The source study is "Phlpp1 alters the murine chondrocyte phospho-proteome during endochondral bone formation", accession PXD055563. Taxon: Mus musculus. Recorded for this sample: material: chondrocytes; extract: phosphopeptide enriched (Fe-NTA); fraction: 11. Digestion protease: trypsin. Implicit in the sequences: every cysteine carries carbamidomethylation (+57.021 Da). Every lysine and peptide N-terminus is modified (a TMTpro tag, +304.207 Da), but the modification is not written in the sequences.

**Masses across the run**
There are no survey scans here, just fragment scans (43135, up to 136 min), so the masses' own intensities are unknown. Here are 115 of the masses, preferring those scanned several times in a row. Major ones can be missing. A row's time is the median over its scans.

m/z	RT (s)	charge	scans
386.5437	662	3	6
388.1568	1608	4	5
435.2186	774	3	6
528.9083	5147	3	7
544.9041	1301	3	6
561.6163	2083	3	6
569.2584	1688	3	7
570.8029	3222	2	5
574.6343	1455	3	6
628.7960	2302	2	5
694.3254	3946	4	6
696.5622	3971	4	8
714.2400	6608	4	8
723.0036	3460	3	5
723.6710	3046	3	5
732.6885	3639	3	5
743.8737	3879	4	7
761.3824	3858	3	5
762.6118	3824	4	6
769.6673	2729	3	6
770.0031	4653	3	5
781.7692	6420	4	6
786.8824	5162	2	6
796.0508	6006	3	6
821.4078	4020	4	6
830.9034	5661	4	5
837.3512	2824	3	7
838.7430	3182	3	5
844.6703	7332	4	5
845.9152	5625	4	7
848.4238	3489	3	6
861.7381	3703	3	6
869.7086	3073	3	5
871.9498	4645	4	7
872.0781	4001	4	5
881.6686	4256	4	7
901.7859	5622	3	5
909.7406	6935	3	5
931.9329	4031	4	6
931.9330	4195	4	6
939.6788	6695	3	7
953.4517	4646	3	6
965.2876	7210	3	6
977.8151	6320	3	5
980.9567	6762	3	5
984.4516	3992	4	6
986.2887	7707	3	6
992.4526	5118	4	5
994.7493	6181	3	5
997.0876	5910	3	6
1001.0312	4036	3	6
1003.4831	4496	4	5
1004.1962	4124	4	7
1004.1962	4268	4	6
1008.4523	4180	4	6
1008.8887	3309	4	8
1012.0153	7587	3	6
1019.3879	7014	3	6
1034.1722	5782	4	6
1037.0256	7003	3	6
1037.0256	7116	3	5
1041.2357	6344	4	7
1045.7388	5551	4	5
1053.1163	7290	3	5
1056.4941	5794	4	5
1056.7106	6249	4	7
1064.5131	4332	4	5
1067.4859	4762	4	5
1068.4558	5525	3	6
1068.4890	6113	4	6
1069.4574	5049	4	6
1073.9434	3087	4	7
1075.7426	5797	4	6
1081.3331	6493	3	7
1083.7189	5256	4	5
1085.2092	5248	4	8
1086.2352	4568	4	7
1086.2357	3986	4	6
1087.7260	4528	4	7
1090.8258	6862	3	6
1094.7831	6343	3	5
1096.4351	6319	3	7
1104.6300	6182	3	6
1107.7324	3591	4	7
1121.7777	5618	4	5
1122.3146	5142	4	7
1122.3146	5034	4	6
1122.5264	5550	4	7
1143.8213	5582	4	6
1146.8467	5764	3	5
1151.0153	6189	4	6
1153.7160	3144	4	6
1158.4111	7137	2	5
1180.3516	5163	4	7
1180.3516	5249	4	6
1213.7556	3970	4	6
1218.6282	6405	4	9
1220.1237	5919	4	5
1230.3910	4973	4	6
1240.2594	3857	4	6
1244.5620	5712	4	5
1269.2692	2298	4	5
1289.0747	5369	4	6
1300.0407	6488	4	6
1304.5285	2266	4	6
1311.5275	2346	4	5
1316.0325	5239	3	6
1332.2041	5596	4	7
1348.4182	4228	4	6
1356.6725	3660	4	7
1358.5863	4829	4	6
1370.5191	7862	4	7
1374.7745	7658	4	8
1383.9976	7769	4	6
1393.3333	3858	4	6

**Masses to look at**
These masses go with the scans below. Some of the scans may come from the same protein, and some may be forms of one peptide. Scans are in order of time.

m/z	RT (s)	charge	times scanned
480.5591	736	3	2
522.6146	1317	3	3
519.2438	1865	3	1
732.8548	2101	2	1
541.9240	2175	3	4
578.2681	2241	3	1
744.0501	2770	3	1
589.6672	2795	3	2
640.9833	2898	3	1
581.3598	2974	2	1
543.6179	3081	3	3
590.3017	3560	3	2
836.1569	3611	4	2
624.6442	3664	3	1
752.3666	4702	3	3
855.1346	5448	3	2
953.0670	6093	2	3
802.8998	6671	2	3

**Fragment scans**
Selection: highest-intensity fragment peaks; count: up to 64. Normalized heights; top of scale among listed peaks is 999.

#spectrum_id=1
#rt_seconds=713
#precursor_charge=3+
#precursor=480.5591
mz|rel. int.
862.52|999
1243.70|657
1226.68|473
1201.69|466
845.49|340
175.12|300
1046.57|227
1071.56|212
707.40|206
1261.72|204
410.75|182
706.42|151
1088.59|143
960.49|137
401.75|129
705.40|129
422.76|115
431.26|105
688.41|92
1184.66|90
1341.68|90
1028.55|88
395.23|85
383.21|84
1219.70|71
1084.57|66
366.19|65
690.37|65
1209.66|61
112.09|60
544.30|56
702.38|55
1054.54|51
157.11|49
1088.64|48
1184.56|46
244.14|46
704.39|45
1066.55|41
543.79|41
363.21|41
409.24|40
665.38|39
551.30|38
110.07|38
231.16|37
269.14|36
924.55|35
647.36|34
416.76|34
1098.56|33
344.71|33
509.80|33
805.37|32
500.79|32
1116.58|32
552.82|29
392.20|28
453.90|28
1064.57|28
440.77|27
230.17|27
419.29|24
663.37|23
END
Top hit: RHYT[+79.9663]RS[+79.9663]R (speculative, 20%) or RHY[+79.9663]TRS[+79.9663]R (speculative, 15%) or none of these (fair, 65%)
Interpreted peaks, taking the likeliest candidate:
y1 175.12
R-17 immonium 112.09
y1-18 157.11
y2-98 244.14
H immonium 110.07
b1(2+) 231.16
b5 1098.56
b5-98(2+) 500.79

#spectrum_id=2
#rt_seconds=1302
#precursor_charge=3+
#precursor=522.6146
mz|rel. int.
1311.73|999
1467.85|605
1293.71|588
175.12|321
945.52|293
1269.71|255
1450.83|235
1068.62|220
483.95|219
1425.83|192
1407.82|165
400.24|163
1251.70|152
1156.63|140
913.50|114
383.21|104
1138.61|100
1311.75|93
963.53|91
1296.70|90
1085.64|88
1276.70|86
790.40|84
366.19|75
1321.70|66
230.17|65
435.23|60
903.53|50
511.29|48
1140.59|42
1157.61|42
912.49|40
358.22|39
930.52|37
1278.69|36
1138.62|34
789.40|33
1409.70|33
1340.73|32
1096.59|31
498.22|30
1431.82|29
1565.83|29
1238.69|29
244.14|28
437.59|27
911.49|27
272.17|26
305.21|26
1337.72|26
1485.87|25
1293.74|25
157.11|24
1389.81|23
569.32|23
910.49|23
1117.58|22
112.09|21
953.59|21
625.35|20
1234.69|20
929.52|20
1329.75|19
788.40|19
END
Top hit: SKEDS[+79.9663]RR (good, 90%)
Interpreted peaks:
y1 175.12
b4 1068.62
y3-98 400.24
y3 498.22
parent 1565.83
intact tag 305.21
b6-98 1293.74
y1-18 157.11
b5-98(2+) 569.32
R-17 immonium 112.09
b3 953.59

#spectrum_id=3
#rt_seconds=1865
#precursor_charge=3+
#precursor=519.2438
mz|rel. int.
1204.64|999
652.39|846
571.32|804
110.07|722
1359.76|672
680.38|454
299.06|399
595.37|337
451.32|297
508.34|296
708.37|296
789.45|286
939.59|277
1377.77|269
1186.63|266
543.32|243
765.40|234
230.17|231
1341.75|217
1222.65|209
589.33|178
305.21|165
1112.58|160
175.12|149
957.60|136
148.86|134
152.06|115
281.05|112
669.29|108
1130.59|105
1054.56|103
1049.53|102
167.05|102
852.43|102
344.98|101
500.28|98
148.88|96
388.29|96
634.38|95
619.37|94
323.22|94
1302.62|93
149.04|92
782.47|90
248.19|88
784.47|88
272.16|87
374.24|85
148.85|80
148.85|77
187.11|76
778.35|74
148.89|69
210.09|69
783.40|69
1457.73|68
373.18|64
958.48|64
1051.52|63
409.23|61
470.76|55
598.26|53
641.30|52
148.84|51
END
Top hit: S[+79.9663]GS[+79.9663]AHGSGK (firm, 99%)
Interpreted peaks:
y4 652.39
H immonium 110.07
y3 595.37
y1 451.32
y2 508.34
y5 789.45
intact tag 305.21
b4-98 669.29
y4-18 634.38
b3-98 598.26

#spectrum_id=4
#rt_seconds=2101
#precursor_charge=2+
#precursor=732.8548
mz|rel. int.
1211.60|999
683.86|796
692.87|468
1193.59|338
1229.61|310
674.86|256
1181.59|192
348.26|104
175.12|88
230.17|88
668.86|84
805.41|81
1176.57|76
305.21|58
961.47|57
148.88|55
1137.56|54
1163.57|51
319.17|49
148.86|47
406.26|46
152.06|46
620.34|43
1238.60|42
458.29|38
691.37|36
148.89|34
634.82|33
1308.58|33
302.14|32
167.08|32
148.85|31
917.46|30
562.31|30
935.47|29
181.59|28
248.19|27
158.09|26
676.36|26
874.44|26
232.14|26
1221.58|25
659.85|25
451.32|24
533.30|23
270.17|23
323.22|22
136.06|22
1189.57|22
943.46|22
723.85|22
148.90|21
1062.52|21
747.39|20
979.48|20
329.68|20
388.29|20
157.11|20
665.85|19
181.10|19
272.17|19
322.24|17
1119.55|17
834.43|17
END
Top hit: TSS[+79.9663]NASTISGR (fair, 80%) or TS[+79.9663]SNASTISGR (speculative, 20%)
Interpreted peaks, taking the likeliest candidate:
parent-98(2+) 683.86
y1 175.12
y8 805.41
intact tag 305.21
y10-98 961.47
y3 319.17
b1 406.26
y6 620.34
y7 691.37
y3-17 302.14
b3-98 562.31
b7-98 935.47
y1-17 158.09
b4-98 676.36
y9-98 874.44
y2 232.14
y5 533.30
parent-18(2+) 723.85
b5-98 747.39
y1-18 157.11
b6-98 834.43

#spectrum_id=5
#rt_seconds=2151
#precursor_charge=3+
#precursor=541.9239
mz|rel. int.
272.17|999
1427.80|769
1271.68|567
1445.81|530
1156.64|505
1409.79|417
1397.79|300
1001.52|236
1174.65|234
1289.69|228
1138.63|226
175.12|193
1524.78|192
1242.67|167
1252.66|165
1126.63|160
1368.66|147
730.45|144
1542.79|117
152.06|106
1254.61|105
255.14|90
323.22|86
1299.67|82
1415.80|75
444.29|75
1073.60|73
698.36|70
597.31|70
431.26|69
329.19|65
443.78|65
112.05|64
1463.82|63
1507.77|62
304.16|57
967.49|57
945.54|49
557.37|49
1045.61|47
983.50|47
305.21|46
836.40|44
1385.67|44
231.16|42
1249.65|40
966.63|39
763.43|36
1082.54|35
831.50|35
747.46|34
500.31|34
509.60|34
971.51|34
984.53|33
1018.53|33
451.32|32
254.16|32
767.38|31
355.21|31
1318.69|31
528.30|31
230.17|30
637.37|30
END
Top hit: RLSS[+79.9663]TGGQT[+79.9663]PR (fair, 70%) or RLS[+79.9663]STGGQT[+79.9663]PR (speculative, 25%)
Interpreted peaks, taking the likeliest candidate:
y2 272.17
y1 175.12
b4-98 730.45
b9-98 1254.61
y2-17 255.14
b8-98 1073.60
y7-98 698.36
y6-98 597.31
b7-98 945.54
b2-17 557.37
intact tag 305.21
b1(2+) 231.16
b5-98 831.50
y2-18 254.16
y3-98 355.21

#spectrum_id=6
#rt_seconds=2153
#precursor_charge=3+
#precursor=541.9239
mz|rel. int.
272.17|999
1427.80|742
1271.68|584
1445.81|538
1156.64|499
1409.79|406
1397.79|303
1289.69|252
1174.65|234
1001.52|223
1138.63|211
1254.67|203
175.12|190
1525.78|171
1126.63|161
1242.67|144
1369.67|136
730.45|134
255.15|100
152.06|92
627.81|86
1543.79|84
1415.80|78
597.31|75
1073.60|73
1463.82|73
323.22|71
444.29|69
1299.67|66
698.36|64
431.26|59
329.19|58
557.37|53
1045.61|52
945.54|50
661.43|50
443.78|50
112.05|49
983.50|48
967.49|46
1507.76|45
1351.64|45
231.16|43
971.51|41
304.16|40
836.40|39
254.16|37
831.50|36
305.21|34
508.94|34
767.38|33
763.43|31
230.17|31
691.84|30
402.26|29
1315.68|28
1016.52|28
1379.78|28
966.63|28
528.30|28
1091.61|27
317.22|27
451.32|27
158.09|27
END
Top hit: RLSS[+79.9663]TGGQT[+79.9663]PR (good, 95%)
Interpreted peaks:
y2 272.17
y1 175.12
b4-98 730.45
y2-17 255.15
b9-98(2+) 627.81
y6-98 597.31
b8-98 1073.60
y7-98 698.36
b2-17 557.37
b7-98 945.54
b3 661.43
b1(2+) 231.16
y2-18 254.16
b5-98 831.50
intact tag 305.21
y1-17 158.09

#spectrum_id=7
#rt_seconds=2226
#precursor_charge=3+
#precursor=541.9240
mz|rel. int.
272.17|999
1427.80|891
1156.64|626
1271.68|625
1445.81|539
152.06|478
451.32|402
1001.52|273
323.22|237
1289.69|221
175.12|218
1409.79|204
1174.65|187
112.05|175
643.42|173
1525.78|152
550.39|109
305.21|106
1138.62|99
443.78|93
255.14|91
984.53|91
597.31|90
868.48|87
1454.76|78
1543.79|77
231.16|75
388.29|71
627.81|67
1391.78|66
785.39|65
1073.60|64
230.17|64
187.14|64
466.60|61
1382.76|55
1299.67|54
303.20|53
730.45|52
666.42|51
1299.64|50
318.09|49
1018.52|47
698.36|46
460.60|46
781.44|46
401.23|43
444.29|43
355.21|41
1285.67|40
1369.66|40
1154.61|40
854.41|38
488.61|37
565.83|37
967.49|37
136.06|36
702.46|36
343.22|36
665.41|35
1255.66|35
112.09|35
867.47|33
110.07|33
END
Same precursor as scan 6. A modification may sit on another residue here, which would move the fragments between the two sites. Recurring here: scan 6's b1(2+), y1 and y2.
Top hit: RLS[+79.9663]STGGQT[+79.9663]PR (good, 90%) or RLSS[+79.9663]TGGQT[+79.9663]PR (speculative, 10%)
Interpreted peaks, taking the likeliest candidate:
y2 272.17
y1 175.12
b3-98 643.42
intact tag 305.21
y2-17 255.14
y6-98 597.31
b1(2+) 231.16
b9-98(2+) 627.81
y8-98 785.39
b8-98 1073.60
b4-98 730.45
y7-98 698.36
y3-98 355.21
R-17 immonium 112.09

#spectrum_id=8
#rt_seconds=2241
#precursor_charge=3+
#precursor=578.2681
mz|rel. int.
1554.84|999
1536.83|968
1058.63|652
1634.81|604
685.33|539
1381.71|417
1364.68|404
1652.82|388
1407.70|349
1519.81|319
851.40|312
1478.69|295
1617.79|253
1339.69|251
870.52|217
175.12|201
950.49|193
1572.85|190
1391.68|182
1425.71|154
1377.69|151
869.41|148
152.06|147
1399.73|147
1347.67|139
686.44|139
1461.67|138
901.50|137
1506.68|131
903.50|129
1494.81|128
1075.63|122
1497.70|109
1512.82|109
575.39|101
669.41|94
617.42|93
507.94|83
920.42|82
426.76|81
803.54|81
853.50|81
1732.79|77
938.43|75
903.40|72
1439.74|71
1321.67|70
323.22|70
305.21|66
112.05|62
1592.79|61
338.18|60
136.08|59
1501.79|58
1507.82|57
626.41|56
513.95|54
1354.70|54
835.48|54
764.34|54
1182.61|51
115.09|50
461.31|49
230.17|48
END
Top hit: RRS[+79.9663]PS[+79.9663]PYYSR (good, 90%)
Interpreted peaks:
y5 685.33
y7-98 851.40
y1 175.12
b5-98 950.49
b3-98 686.44
b2 617.42
parent 1732.79
intact tag 305.21
Y immonium 136.08
b1 461.31

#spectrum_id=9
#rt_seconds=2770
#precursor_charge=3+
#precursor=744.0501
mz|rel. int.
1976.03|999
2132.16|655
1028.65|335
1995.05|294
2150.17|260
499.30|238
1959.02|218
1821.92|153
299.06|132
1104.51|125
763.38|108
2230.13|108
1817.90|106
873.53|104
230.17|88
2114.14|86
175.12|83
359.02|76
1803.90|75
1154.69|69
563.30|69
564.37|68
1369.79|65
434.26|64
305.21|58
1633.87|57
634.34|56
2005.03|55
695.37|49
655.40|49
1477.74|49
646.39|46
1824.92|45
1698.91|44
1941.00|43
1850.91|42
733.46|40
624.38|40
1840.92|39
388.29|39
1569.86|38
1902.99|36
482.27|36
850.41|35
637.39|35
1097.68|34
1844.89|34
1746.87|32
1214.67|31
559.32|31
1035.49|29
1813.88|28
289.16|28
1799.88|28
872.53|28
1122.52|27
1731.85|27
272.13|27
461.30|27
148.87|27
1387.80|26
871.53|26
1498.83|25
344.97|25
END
Top hit: EEAESQGS[+79.9663]PKPLNR (firm, 99%)
Interpreted peaks:
y6 1028.65
y4 499.30
b8-98 1104.51
b4 763.38
parent 2230.13
y1 175.12
y8-98 1154.69
b2 563.30
y10-98 1369.79
b1 434.26
intact tag 305.21
b10-98 1633.87
b3 634.34
y13-98 1698.91
y12-98 1569.86
y4-17 482.27
b5 850.41
y7-98 1097.68
b7 1035.49
y2 289.16
b10 1731.85
y2-17 272.13
y11-98 1498.83

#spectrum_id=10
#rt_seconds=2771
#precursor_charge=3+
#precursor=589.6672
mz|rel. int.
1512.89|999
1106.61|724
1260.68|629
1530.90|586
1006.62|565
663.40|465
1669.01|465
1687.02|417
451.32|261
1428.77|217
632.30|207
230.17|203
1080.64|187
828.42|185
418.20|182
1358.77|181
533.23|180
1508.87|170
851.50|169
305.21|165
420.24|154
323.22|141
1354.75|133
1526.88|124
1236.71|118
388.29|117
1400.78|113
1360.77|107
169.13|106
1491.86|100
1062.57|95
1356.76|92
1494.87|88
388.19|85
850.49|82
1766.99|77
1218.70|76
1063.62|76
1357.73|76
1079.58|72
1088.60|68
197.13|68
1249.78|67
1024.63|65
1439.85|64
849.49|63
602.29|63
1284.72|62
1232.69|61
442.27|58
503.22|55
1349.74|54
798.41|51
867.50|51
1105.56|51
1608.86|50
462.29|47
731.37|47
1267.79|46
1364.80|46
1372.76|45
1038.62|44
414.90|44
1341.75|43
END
Top hit: DAKT[+79.9663]PDK (good, 95%)
Interpreted peaks:
b4-98 1006.62
y3 663.40
y1 451.32
intact tag 305.21
b1 420.24
parent 1766.99
b6-98 1218.70
y6-98 1249.78
b3(2+) 462.29

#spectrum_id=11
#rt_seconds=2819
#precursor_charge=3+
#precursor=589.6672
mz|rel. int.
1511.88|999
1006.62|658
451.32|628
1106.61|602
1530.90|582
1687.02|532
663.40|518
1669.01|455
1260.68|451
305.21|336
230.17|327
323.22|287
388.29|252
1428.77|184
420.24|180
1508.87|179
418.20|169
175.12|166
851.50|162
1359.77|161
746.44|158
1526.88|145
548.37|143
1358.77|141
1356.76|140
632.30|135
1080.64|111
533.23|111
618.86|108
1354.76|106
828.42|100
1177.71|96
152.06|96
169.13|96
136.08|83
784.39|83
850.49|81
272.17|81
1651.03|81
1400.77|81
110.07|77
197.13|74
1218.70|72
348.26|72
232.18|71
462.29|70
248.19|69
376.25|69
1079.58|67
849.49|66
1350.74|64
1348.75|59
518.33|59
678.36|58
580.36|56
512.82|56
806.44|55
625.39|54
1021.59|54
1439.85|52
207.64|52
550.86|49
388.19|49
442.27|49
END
Same precursor as scan 10. Recurring here: that scan's b1, b3(2+), y1 and y3.
Top hit: DAKT[+79.9663]PDK (good, 95%)
Interpreted peaks:
b4-98 1006.62
y1 451.32
y3 663.40
intact tag 305.21
b1 420.24
y4-98 746.44
b6-98 1218.70
b3(2+) 462.29
y6-98(2+) 625.39

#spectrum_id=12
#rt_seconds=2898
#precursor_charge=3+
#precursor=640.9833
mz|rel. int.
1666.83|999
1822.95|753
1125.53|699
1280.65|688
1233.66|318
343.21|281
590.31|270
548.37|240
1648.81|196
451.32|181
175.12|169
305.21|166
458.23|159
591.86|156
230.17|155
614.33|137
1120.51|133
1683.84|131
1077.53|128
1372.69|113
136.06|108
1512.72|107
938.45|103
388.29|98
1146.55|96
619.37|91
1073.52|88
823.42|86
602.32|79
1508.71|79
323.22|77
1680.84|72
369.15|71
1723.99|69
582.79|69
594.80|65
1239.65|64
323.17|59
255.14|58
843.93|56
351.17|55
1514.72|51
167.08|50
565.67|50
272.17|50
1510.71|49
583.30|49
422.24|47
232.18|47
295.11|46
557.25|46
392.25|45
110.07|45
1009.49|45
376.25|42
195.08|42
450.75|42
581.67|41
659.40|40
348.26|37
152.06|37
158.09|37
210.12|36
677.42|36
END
Top hit: SES[+79.9663]PGRMDEPK (good, 90%)
Interpreted peaks:
y8 1233.66
b3-98 590.31
y2 548.37
y1 451.32
intact tag 305.21
b8-98 1146.55
b1 392.25
b6-98(2+) 450.75
y3-18 659.40
y3 677.42

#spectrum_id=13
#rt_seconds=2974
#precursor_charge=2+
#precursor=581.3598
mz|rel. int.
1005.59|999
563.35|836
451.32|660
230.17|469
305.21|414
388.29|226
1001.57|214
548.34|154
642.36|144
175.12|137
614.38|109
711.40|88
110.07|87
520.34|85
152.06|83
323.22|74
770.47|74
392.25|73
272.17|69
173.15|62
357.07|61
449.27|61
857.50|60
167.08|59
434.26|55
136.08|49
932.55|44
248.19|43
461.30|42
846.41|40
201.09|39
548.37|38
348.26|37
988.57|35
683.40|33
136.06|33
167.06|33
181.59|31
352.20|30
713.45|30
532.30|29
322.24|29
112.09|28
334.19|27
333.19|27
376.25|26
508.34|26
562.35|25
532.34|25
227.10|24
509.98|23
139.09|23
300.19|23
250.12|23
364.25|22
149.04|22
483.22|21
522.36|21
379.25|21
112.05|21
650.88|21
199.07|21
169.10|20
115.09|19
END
Top hit: SRSVRPR (tentative, 55%) or none of these (tentative, 45%)
Interpreted peaks:
intact tag 305.21
y1 175.12
y6 770.47
b1 392.25
y2 272.17
R-17 immonium 112.09
a1 364.25

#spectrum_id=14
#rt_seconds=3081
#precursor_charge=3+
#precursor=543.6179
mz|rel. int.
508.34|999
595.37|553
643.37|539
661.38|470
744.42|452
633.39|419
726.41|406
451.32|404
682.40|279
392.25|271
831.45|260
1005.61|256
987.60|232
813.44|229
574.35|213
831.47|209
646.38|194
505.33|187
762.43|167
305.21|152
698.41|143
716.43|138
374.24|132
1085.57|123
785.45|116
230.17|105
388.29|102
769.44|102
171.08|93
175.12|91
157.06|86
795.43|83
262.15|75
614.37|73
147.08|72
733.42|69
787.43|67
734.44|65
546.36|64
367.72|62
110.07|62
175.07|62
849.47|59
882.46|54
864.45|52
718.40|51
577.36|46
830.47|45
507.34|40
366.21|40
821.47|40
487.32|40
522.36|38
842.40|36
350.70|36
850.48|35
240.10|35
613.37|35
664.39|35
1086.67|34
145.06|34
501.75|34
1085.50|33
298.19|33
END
Top hit: SLS[+79.9663]STSSSGK (good, 90%) or SLSS[+79.9663]TSSSGK (speculative, 10%)
Interpreted peaks, taking the likeliest candidate:
y2 508.34
y3 595.37
b4-98 661.38
y1 451.32
y4 682.40
b1 392.25
b3-98 574.35
b2 505.33
b5-98 762.43
intact tag 305.21
y5 769.44
b6-98 849.47
y3-18 577.36
b2-18 487.32
b5-18 842.40
y4-18 664.39
y3(2+) 298.19

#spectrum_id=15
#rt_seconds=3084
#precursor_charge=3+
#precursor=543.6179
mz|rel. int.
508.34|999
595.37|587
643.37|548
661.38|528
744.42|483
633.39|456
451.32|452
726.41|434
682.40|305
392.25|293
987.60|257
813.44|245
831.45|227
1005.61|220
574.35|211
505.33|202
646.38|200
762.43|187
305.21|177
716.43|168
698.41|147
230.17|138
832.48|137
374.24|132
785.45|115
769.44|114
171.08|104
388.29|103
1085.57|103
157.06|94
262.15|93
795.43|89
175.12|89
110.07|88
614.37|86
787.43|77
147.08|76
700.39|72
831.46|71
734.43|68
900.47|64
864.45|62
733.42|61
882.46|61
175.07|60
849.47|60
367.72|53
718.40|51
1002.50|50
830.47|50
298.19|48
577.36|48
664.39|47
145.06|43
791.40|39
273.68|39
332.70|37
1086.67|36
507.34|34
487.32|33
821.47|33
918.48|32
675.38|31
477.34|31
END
Same precursor as scan 14 and at about the same time. The peaks in common include scan 14's b1, b2, y1, y2, y3, y3(2+), y4 and y5.
Top hit: SLS[+79.9663]STSSSGK (good, 85%) or SLSS[+79.9663]TSSSGK (speculative, 10%)
Interpreted peaks, taking the likeliest candidate:
y2 508.34
y3 595.37
b4-98 661.38
y1 451.32
y4 682.40
b1 392.25
b3-98 574.35
b2 505.33
b5-98 762.43
intact tag 305.21
y5 769.44
internal SS-18 157.06
internal SS-28 147.08
internal SS 175.07
b6-98 849.47
y3(2+) 298.19
y3-18 577.36
y4-18 664.39
internal SG 145.06
y4-18(2+) 332.70
b2-18 487.32
a2 477.34

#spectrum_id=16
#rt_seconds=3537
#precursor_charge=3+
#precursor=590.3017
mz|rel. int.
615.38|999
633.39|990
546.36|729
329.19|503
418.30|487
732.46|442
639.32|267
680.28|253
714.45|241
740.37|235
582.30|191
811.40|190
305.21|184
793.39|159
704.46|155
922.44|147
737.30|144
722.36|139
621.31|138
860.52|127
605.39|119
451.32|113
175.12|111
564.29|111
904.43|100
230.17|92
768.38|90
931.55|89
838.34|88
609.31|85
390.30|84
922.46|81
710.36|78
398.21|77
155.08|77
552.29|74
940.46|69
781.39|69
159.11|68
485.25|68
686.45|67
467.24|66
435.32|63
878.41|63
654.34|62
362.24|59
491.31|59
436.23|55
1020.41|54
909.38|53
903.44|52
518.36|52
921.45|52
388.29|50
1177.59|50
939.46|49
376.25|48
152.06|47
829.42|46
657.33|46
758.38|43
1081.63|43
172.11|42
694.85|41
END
Top hit: LQSVQATGPSS[+79.9663]PGR (firm, 98%)
Interpreted peaks:
b3-18 615.38
b3 633.39
b2 546.36
y3 329.19
b1 418.30
b4 732.46
y7-98 639.32
y6 680.28
b4-18 714.45
y8-98 740.37
y6-98 582.30
y9-98 811.40
intact tag 305.21
a4 704.46
y7 737.30
b5 860.52
a3 605.39
y1 175.12
b6 931.55
y8 838.34
a1 390.30
y4-98 398.21
internal GP 155.08
y5-98 485.25
y10-17 1020.41
y9 909.38
a2 518.36
y10-98 939.46

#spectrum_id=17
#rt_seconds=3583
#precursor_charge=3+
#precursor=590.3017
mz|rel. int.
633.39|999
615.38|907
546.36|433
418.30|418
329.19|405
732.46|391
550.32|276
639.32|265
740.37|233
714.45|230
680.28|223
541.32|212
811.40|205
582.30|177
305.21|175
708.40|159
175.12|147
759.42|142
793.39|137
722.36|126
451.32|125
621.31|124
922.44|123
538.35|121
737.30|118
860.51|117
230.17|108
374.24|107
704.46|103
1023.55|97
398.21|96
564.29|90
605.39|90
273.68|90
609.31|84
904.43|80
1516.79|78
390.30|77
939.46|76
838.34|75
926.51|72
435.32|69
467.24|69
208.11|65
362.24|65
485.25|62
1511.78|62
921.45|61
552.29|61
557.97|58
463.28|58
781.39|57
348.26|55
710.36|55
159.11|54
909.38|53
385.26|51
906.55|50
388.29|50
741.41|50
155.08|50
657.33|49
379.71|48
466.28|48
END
Same precursor as scan 16. Recurring here: scan 16's b4, b5, y1, y3, y6, y7, y8 and y9.
Top hit: LQSVQATGPSS[+79.9663]PGR (firm, 98%)
Interpreted peaks:
b3 633.39
b3-18 615.38
b2 546.36
b1 418.30
y3 329.19
b4 732.46
y7-98 639.32
y8-98 740.37
b4-18 714.45
y6 680.28
y9-98 811.40
y6-98 582.30
intact tag 305.21
y1 175.12
y7 737.30
b5 860.51
a4 704.46
y4-98 398.21
a3 605.39
a1 390.30
y10-98 939.46
y8 838.34
y5-98 485.25
y9 909.38
internal GP 155.08

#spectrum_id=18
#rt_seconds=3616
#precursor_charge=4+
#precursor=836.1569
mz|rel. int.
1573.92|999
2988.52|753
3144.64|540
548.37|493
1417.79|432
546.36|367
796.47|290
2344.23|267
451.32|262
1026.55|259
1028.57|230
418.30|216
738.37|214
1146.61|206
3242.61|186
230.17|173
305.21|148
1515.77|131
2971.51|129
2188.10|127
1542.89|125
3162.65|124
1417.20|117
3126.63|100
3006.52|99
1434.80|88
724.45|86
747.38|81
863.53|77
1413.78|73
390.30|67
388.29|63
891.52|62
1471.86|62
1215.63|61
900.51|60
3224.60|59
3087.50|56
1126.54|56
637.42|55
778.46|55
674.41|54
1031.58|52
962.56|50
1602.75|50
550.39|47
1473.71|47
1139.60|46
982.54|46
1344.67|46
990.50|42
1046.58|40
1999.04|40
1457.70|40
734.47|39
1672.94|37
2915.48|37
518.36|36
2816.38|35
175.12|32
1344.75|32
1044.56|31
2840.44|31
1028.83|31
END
Top hit: RETTVAS[+79.9663]DS[+79.9663]EEEAGKEESSVK via the M+1 peak (good, 90%)
Interpreted peaks:
y1 451.32
b8-98 1146.61
intact tag 305.21
y9 1542.89
y4 724.45
a5 863.53
b5 891.52
y8 1471.86
y3 637.42
b7-98 1031.58
b6 962.56
y2 550.39
y6 982.54
y13-98 1999.04

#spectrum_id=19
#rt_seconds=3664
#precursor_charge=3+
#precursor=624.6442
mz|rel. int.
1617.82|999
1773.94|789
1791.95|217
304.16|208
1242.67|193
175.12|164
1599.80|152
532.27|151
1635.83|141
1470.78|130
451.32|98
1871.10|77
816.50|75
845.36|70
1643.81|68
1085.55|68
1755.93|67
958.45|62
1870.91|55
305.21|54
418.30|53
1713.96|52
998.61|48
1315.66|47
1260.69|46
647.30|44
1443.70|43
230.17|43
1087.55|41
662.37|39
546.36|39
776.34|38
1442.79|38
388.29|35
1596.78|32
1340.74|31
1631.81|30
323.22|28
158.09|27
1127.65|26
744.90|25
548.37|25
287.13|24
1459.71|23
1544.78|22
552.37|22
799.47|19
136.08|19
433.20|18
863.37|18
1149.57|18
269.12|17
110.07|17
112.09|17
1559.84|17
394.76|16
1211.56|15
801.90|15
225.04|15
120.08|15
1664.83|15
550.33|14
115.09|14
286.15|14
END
Top hit: LQNRIS[+79.9663]EDVEER (firm, 99%)
Interpreted peaks:
y2 304.16
b8-98 1242.67
y1 175.12
y4 532.27
b10-98 1470.78
b4 816.50
y7-98 845.36
y8-98 958.45
intact tag 305.21
b1 418.30
b6-98 998.61
y5 647.30
b2 546.36
y6 776.34
y1-17 158.09
b7-98 1127.65
y2-17 287.13
b4-17 799.47
y3 433.20
R-17 immonium 112.09
y2-18 286.15

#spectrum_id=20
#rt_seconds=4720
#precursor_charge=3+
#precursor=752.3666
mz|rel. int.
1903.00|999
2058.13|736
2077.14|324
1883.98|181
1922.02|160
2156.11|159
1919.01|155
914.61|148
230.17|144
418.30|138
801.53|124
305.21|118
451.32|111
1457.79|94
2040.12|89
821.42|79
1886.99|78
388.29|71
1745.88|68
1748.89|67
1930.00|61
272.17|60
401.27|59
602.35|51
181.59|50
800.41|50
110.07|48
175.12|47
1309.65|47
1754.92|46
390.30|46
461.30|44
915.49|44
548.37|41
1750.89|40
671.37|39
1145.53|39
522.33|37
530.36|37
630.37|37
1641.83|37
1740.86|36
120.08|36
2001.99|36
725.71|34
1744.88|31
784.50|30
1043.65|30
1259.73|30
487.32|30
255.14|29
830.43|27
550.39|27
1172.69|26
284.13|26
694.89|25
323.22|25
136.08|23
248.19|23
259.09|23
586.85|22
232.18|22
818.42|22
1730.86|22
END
Top hit: IS[+79.9663]DS[+79.9663]ESEELPKPR (firm, 98%)
Interpreted peaks:
y5 914.61
b1 418.30
y4 801.53
intact tag 305.21
y10-98 1457.79
y2 272.17
y4(2+) 401.27
b3-98 602.35
y1 175.12
a1 390.30
y6(2+) 522.33
y8(2+) 630.37
y4-17 784.50
y6 1043.65
y8 1259.73
b2-98 487.32
y2-17 255.14
y7 1172.69
y9(2+) 694.89
y7(2+) 586.85

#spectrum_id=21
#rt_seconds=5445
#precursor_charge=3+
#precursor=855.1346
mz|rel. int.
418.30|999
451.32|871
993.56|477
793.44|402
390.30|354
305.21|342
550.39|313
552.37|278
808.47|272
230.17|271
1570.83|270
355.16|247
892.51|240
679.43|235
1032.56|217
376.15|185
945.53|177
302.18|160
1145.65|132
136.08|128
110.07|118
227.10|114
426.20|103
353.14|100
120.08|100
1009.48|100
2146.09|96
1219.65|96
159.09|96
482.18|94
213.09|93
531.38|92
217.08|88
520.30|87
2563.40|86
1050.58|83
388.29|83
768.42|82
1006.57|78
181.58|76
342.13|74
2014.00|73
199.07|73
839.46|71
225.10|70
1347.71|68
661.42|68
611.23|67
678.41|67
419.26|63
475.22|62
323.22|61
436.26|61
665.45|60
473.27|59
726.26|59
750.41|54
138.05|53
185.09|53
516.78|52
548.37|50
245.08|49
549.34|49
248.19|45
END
Top hit: LPYDVTPEQALSHEEVK (firm, 99%)
Interpreted peaks:
b1 418.30
y1 451.32
b6 993.56
b4 793.44
a1 390.30
intact tag 305.21
y2 550.39
y4 808.47
y11 1570.83
internal PEQ 355.16
b5 892.51
y3 679.43
y6 1032.56
internal PYD 376.15
y5 945.53
y7 1145.65
Y immonium 136.08
H immonium 110.07
internal PE 227.10
internal PEQA 426.20
y16 2146.09
b8 1219.65
b15 2014.00
internal SH 225.10
b9 1347.71
y3-18 661.42
b3 678.41
internal PYDV 475.22
y5(2+) 473.27
y6(2+) 516.78

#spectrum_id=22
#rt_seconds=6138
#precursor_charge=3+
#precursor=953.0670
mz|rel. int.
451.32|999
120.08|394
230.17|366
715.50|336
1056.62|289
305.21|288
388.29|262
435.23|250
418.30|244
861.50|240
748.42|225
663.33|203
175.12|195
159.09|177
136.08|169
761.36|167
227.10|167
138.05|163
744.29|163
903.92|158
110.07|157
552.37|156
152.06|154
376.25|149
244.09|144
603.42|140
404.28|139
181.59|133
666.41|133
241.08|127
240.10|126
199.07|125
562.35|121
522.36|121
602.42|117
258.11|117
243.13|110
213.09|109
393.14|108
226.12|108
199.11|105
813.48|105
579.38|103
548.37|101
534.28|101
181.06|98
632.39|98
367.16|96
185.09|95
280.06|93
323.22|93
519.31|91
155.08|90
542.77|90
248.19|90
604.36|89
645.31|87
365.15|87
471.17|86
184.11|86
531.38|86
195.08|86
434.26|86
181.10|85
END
Top hit: not identified

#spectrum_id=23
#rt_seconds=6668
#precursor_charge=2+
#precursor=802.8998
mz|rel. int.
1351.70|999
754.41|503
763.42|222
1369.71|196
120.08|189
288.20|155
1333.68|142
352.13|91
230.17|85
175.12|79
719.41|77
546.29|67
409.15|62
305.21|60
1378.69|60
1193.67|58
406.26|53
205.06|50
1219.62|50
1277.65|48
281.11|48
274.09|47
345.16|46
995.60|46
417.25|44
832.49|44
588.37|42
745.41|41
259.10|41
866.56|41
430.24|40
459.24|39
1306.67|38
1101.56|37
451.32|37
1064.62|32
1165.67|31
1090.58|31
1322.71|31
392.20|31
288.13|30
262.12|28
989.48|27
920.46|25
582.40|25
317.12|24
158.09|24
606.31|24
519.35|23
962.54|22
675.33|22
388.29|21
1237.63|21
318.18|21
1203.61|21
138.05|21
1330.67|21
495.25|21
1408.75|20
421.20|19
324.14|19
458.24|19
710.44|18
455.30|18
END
Top hit: TLS[+79.9663]MIEEEIR (firm, 99%)
Interpreted peaks:
y2 288.20
y1 175.12
b4-98 719.41
y4 546.29
intact tag 305.21
b1 406.26
b8-98 1219.62
y3 417.25
b5-98 832.49
b3-98 588.37
y9-98 1101.56
b7-98 1090.58
y1-17 158.09
b2 519.35
y5 675.33

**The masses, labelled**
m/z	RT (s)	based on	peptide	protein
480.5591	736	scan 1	RHYT[+79.9663]RS[+79.9663]R (only a guess)	Tra2b, if the peptide is right
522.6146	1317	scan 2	SKEDS[+79.9663]RR	Tra2b
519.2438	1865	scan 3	S[+79.9663]GS[+79.9663]AHGSGK	Tra2b
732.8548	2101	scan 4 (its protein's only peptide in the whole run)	TSS[+79.9663]NASTISGR (site uncertain)	Foxo1 (rests on one peptide)
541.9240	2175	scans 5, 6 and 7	RLSS[+79.9663]TGGQT[+79.9663]PR	Iws1
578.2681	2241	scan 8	RRS[+79.9663]PS[+79.9663]PYYSR	Tra2b (or a close relative)
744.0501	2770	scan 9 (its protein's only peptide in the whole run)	EEAESQGS[+79.9663]PKPLNR	Kdm7a (rests on one peptide)
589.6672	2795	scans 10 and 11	DAKT[+79.9663]PDK	Iqgap1
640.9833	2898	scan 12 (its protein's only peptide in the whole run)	SES[+79.9663]PGRMDEPK	Zbtb37 (rests on one peptide)
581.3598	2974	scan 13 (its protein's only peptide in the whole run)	SRSVRPR (uncertain)	Ubp1, if the peptide is right (rests on one peptide)
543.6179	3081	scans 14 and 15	SLS[+79.9663]STSSSGK (site uncertain)	Mcc
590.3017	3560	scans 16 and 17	LQSVQATGPSS[+79.9663]PGR	Mcc
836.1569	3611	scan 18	RETTVAS[+79.9663]DS[+79.9663]EEEAGKEESSVK via the M+1 peak	Iws1
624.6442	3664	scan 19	LQNRIS[+79.9663]EDVEER	Mfap1a
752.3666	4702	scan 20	IS[+79.9663]DS[+79.9663]ESEELPKPR	Iws1
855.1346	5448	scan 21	LPYDVTPEQALSHEEVK	Iqgap1
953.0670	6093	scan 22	no label	-
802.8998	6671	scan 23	TLS[+79.9663]MIEEEIR	Pakap

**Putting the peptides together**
- Scans 2, 3 and 8: 3 peptides of Transformer-2 protein homolog beta (Tra2b, P62996). These scans cover residues 20-28, 39-45 and 262-271 of its 288 residues. 1 of the peptides could also come from a close relative. Scan 1 may belong here too.
- Scans 5, 6, 7, 18 and 20: 3 peptides of Protein IWS1 homolog (Iws1, Q8C1D8). These scans cover residues 182-194, 378-398 and 664-674 of its 766 residues.
- Scans 10, 11 and 21: 2 peptides of Ras GTPase-activating-like protein IQGAP1 (Iqgap1, Q9JKF1). These scans cover residues 1112-1128 and 1431-1437 of its 1657 residues.
- Scans 14, 15, 16 and 17: 2 peptides of Mutated in colorectal cancers (Mcc, E9PWI3). These scans cover residues 459-472 and 856-865 of its 1003 residues.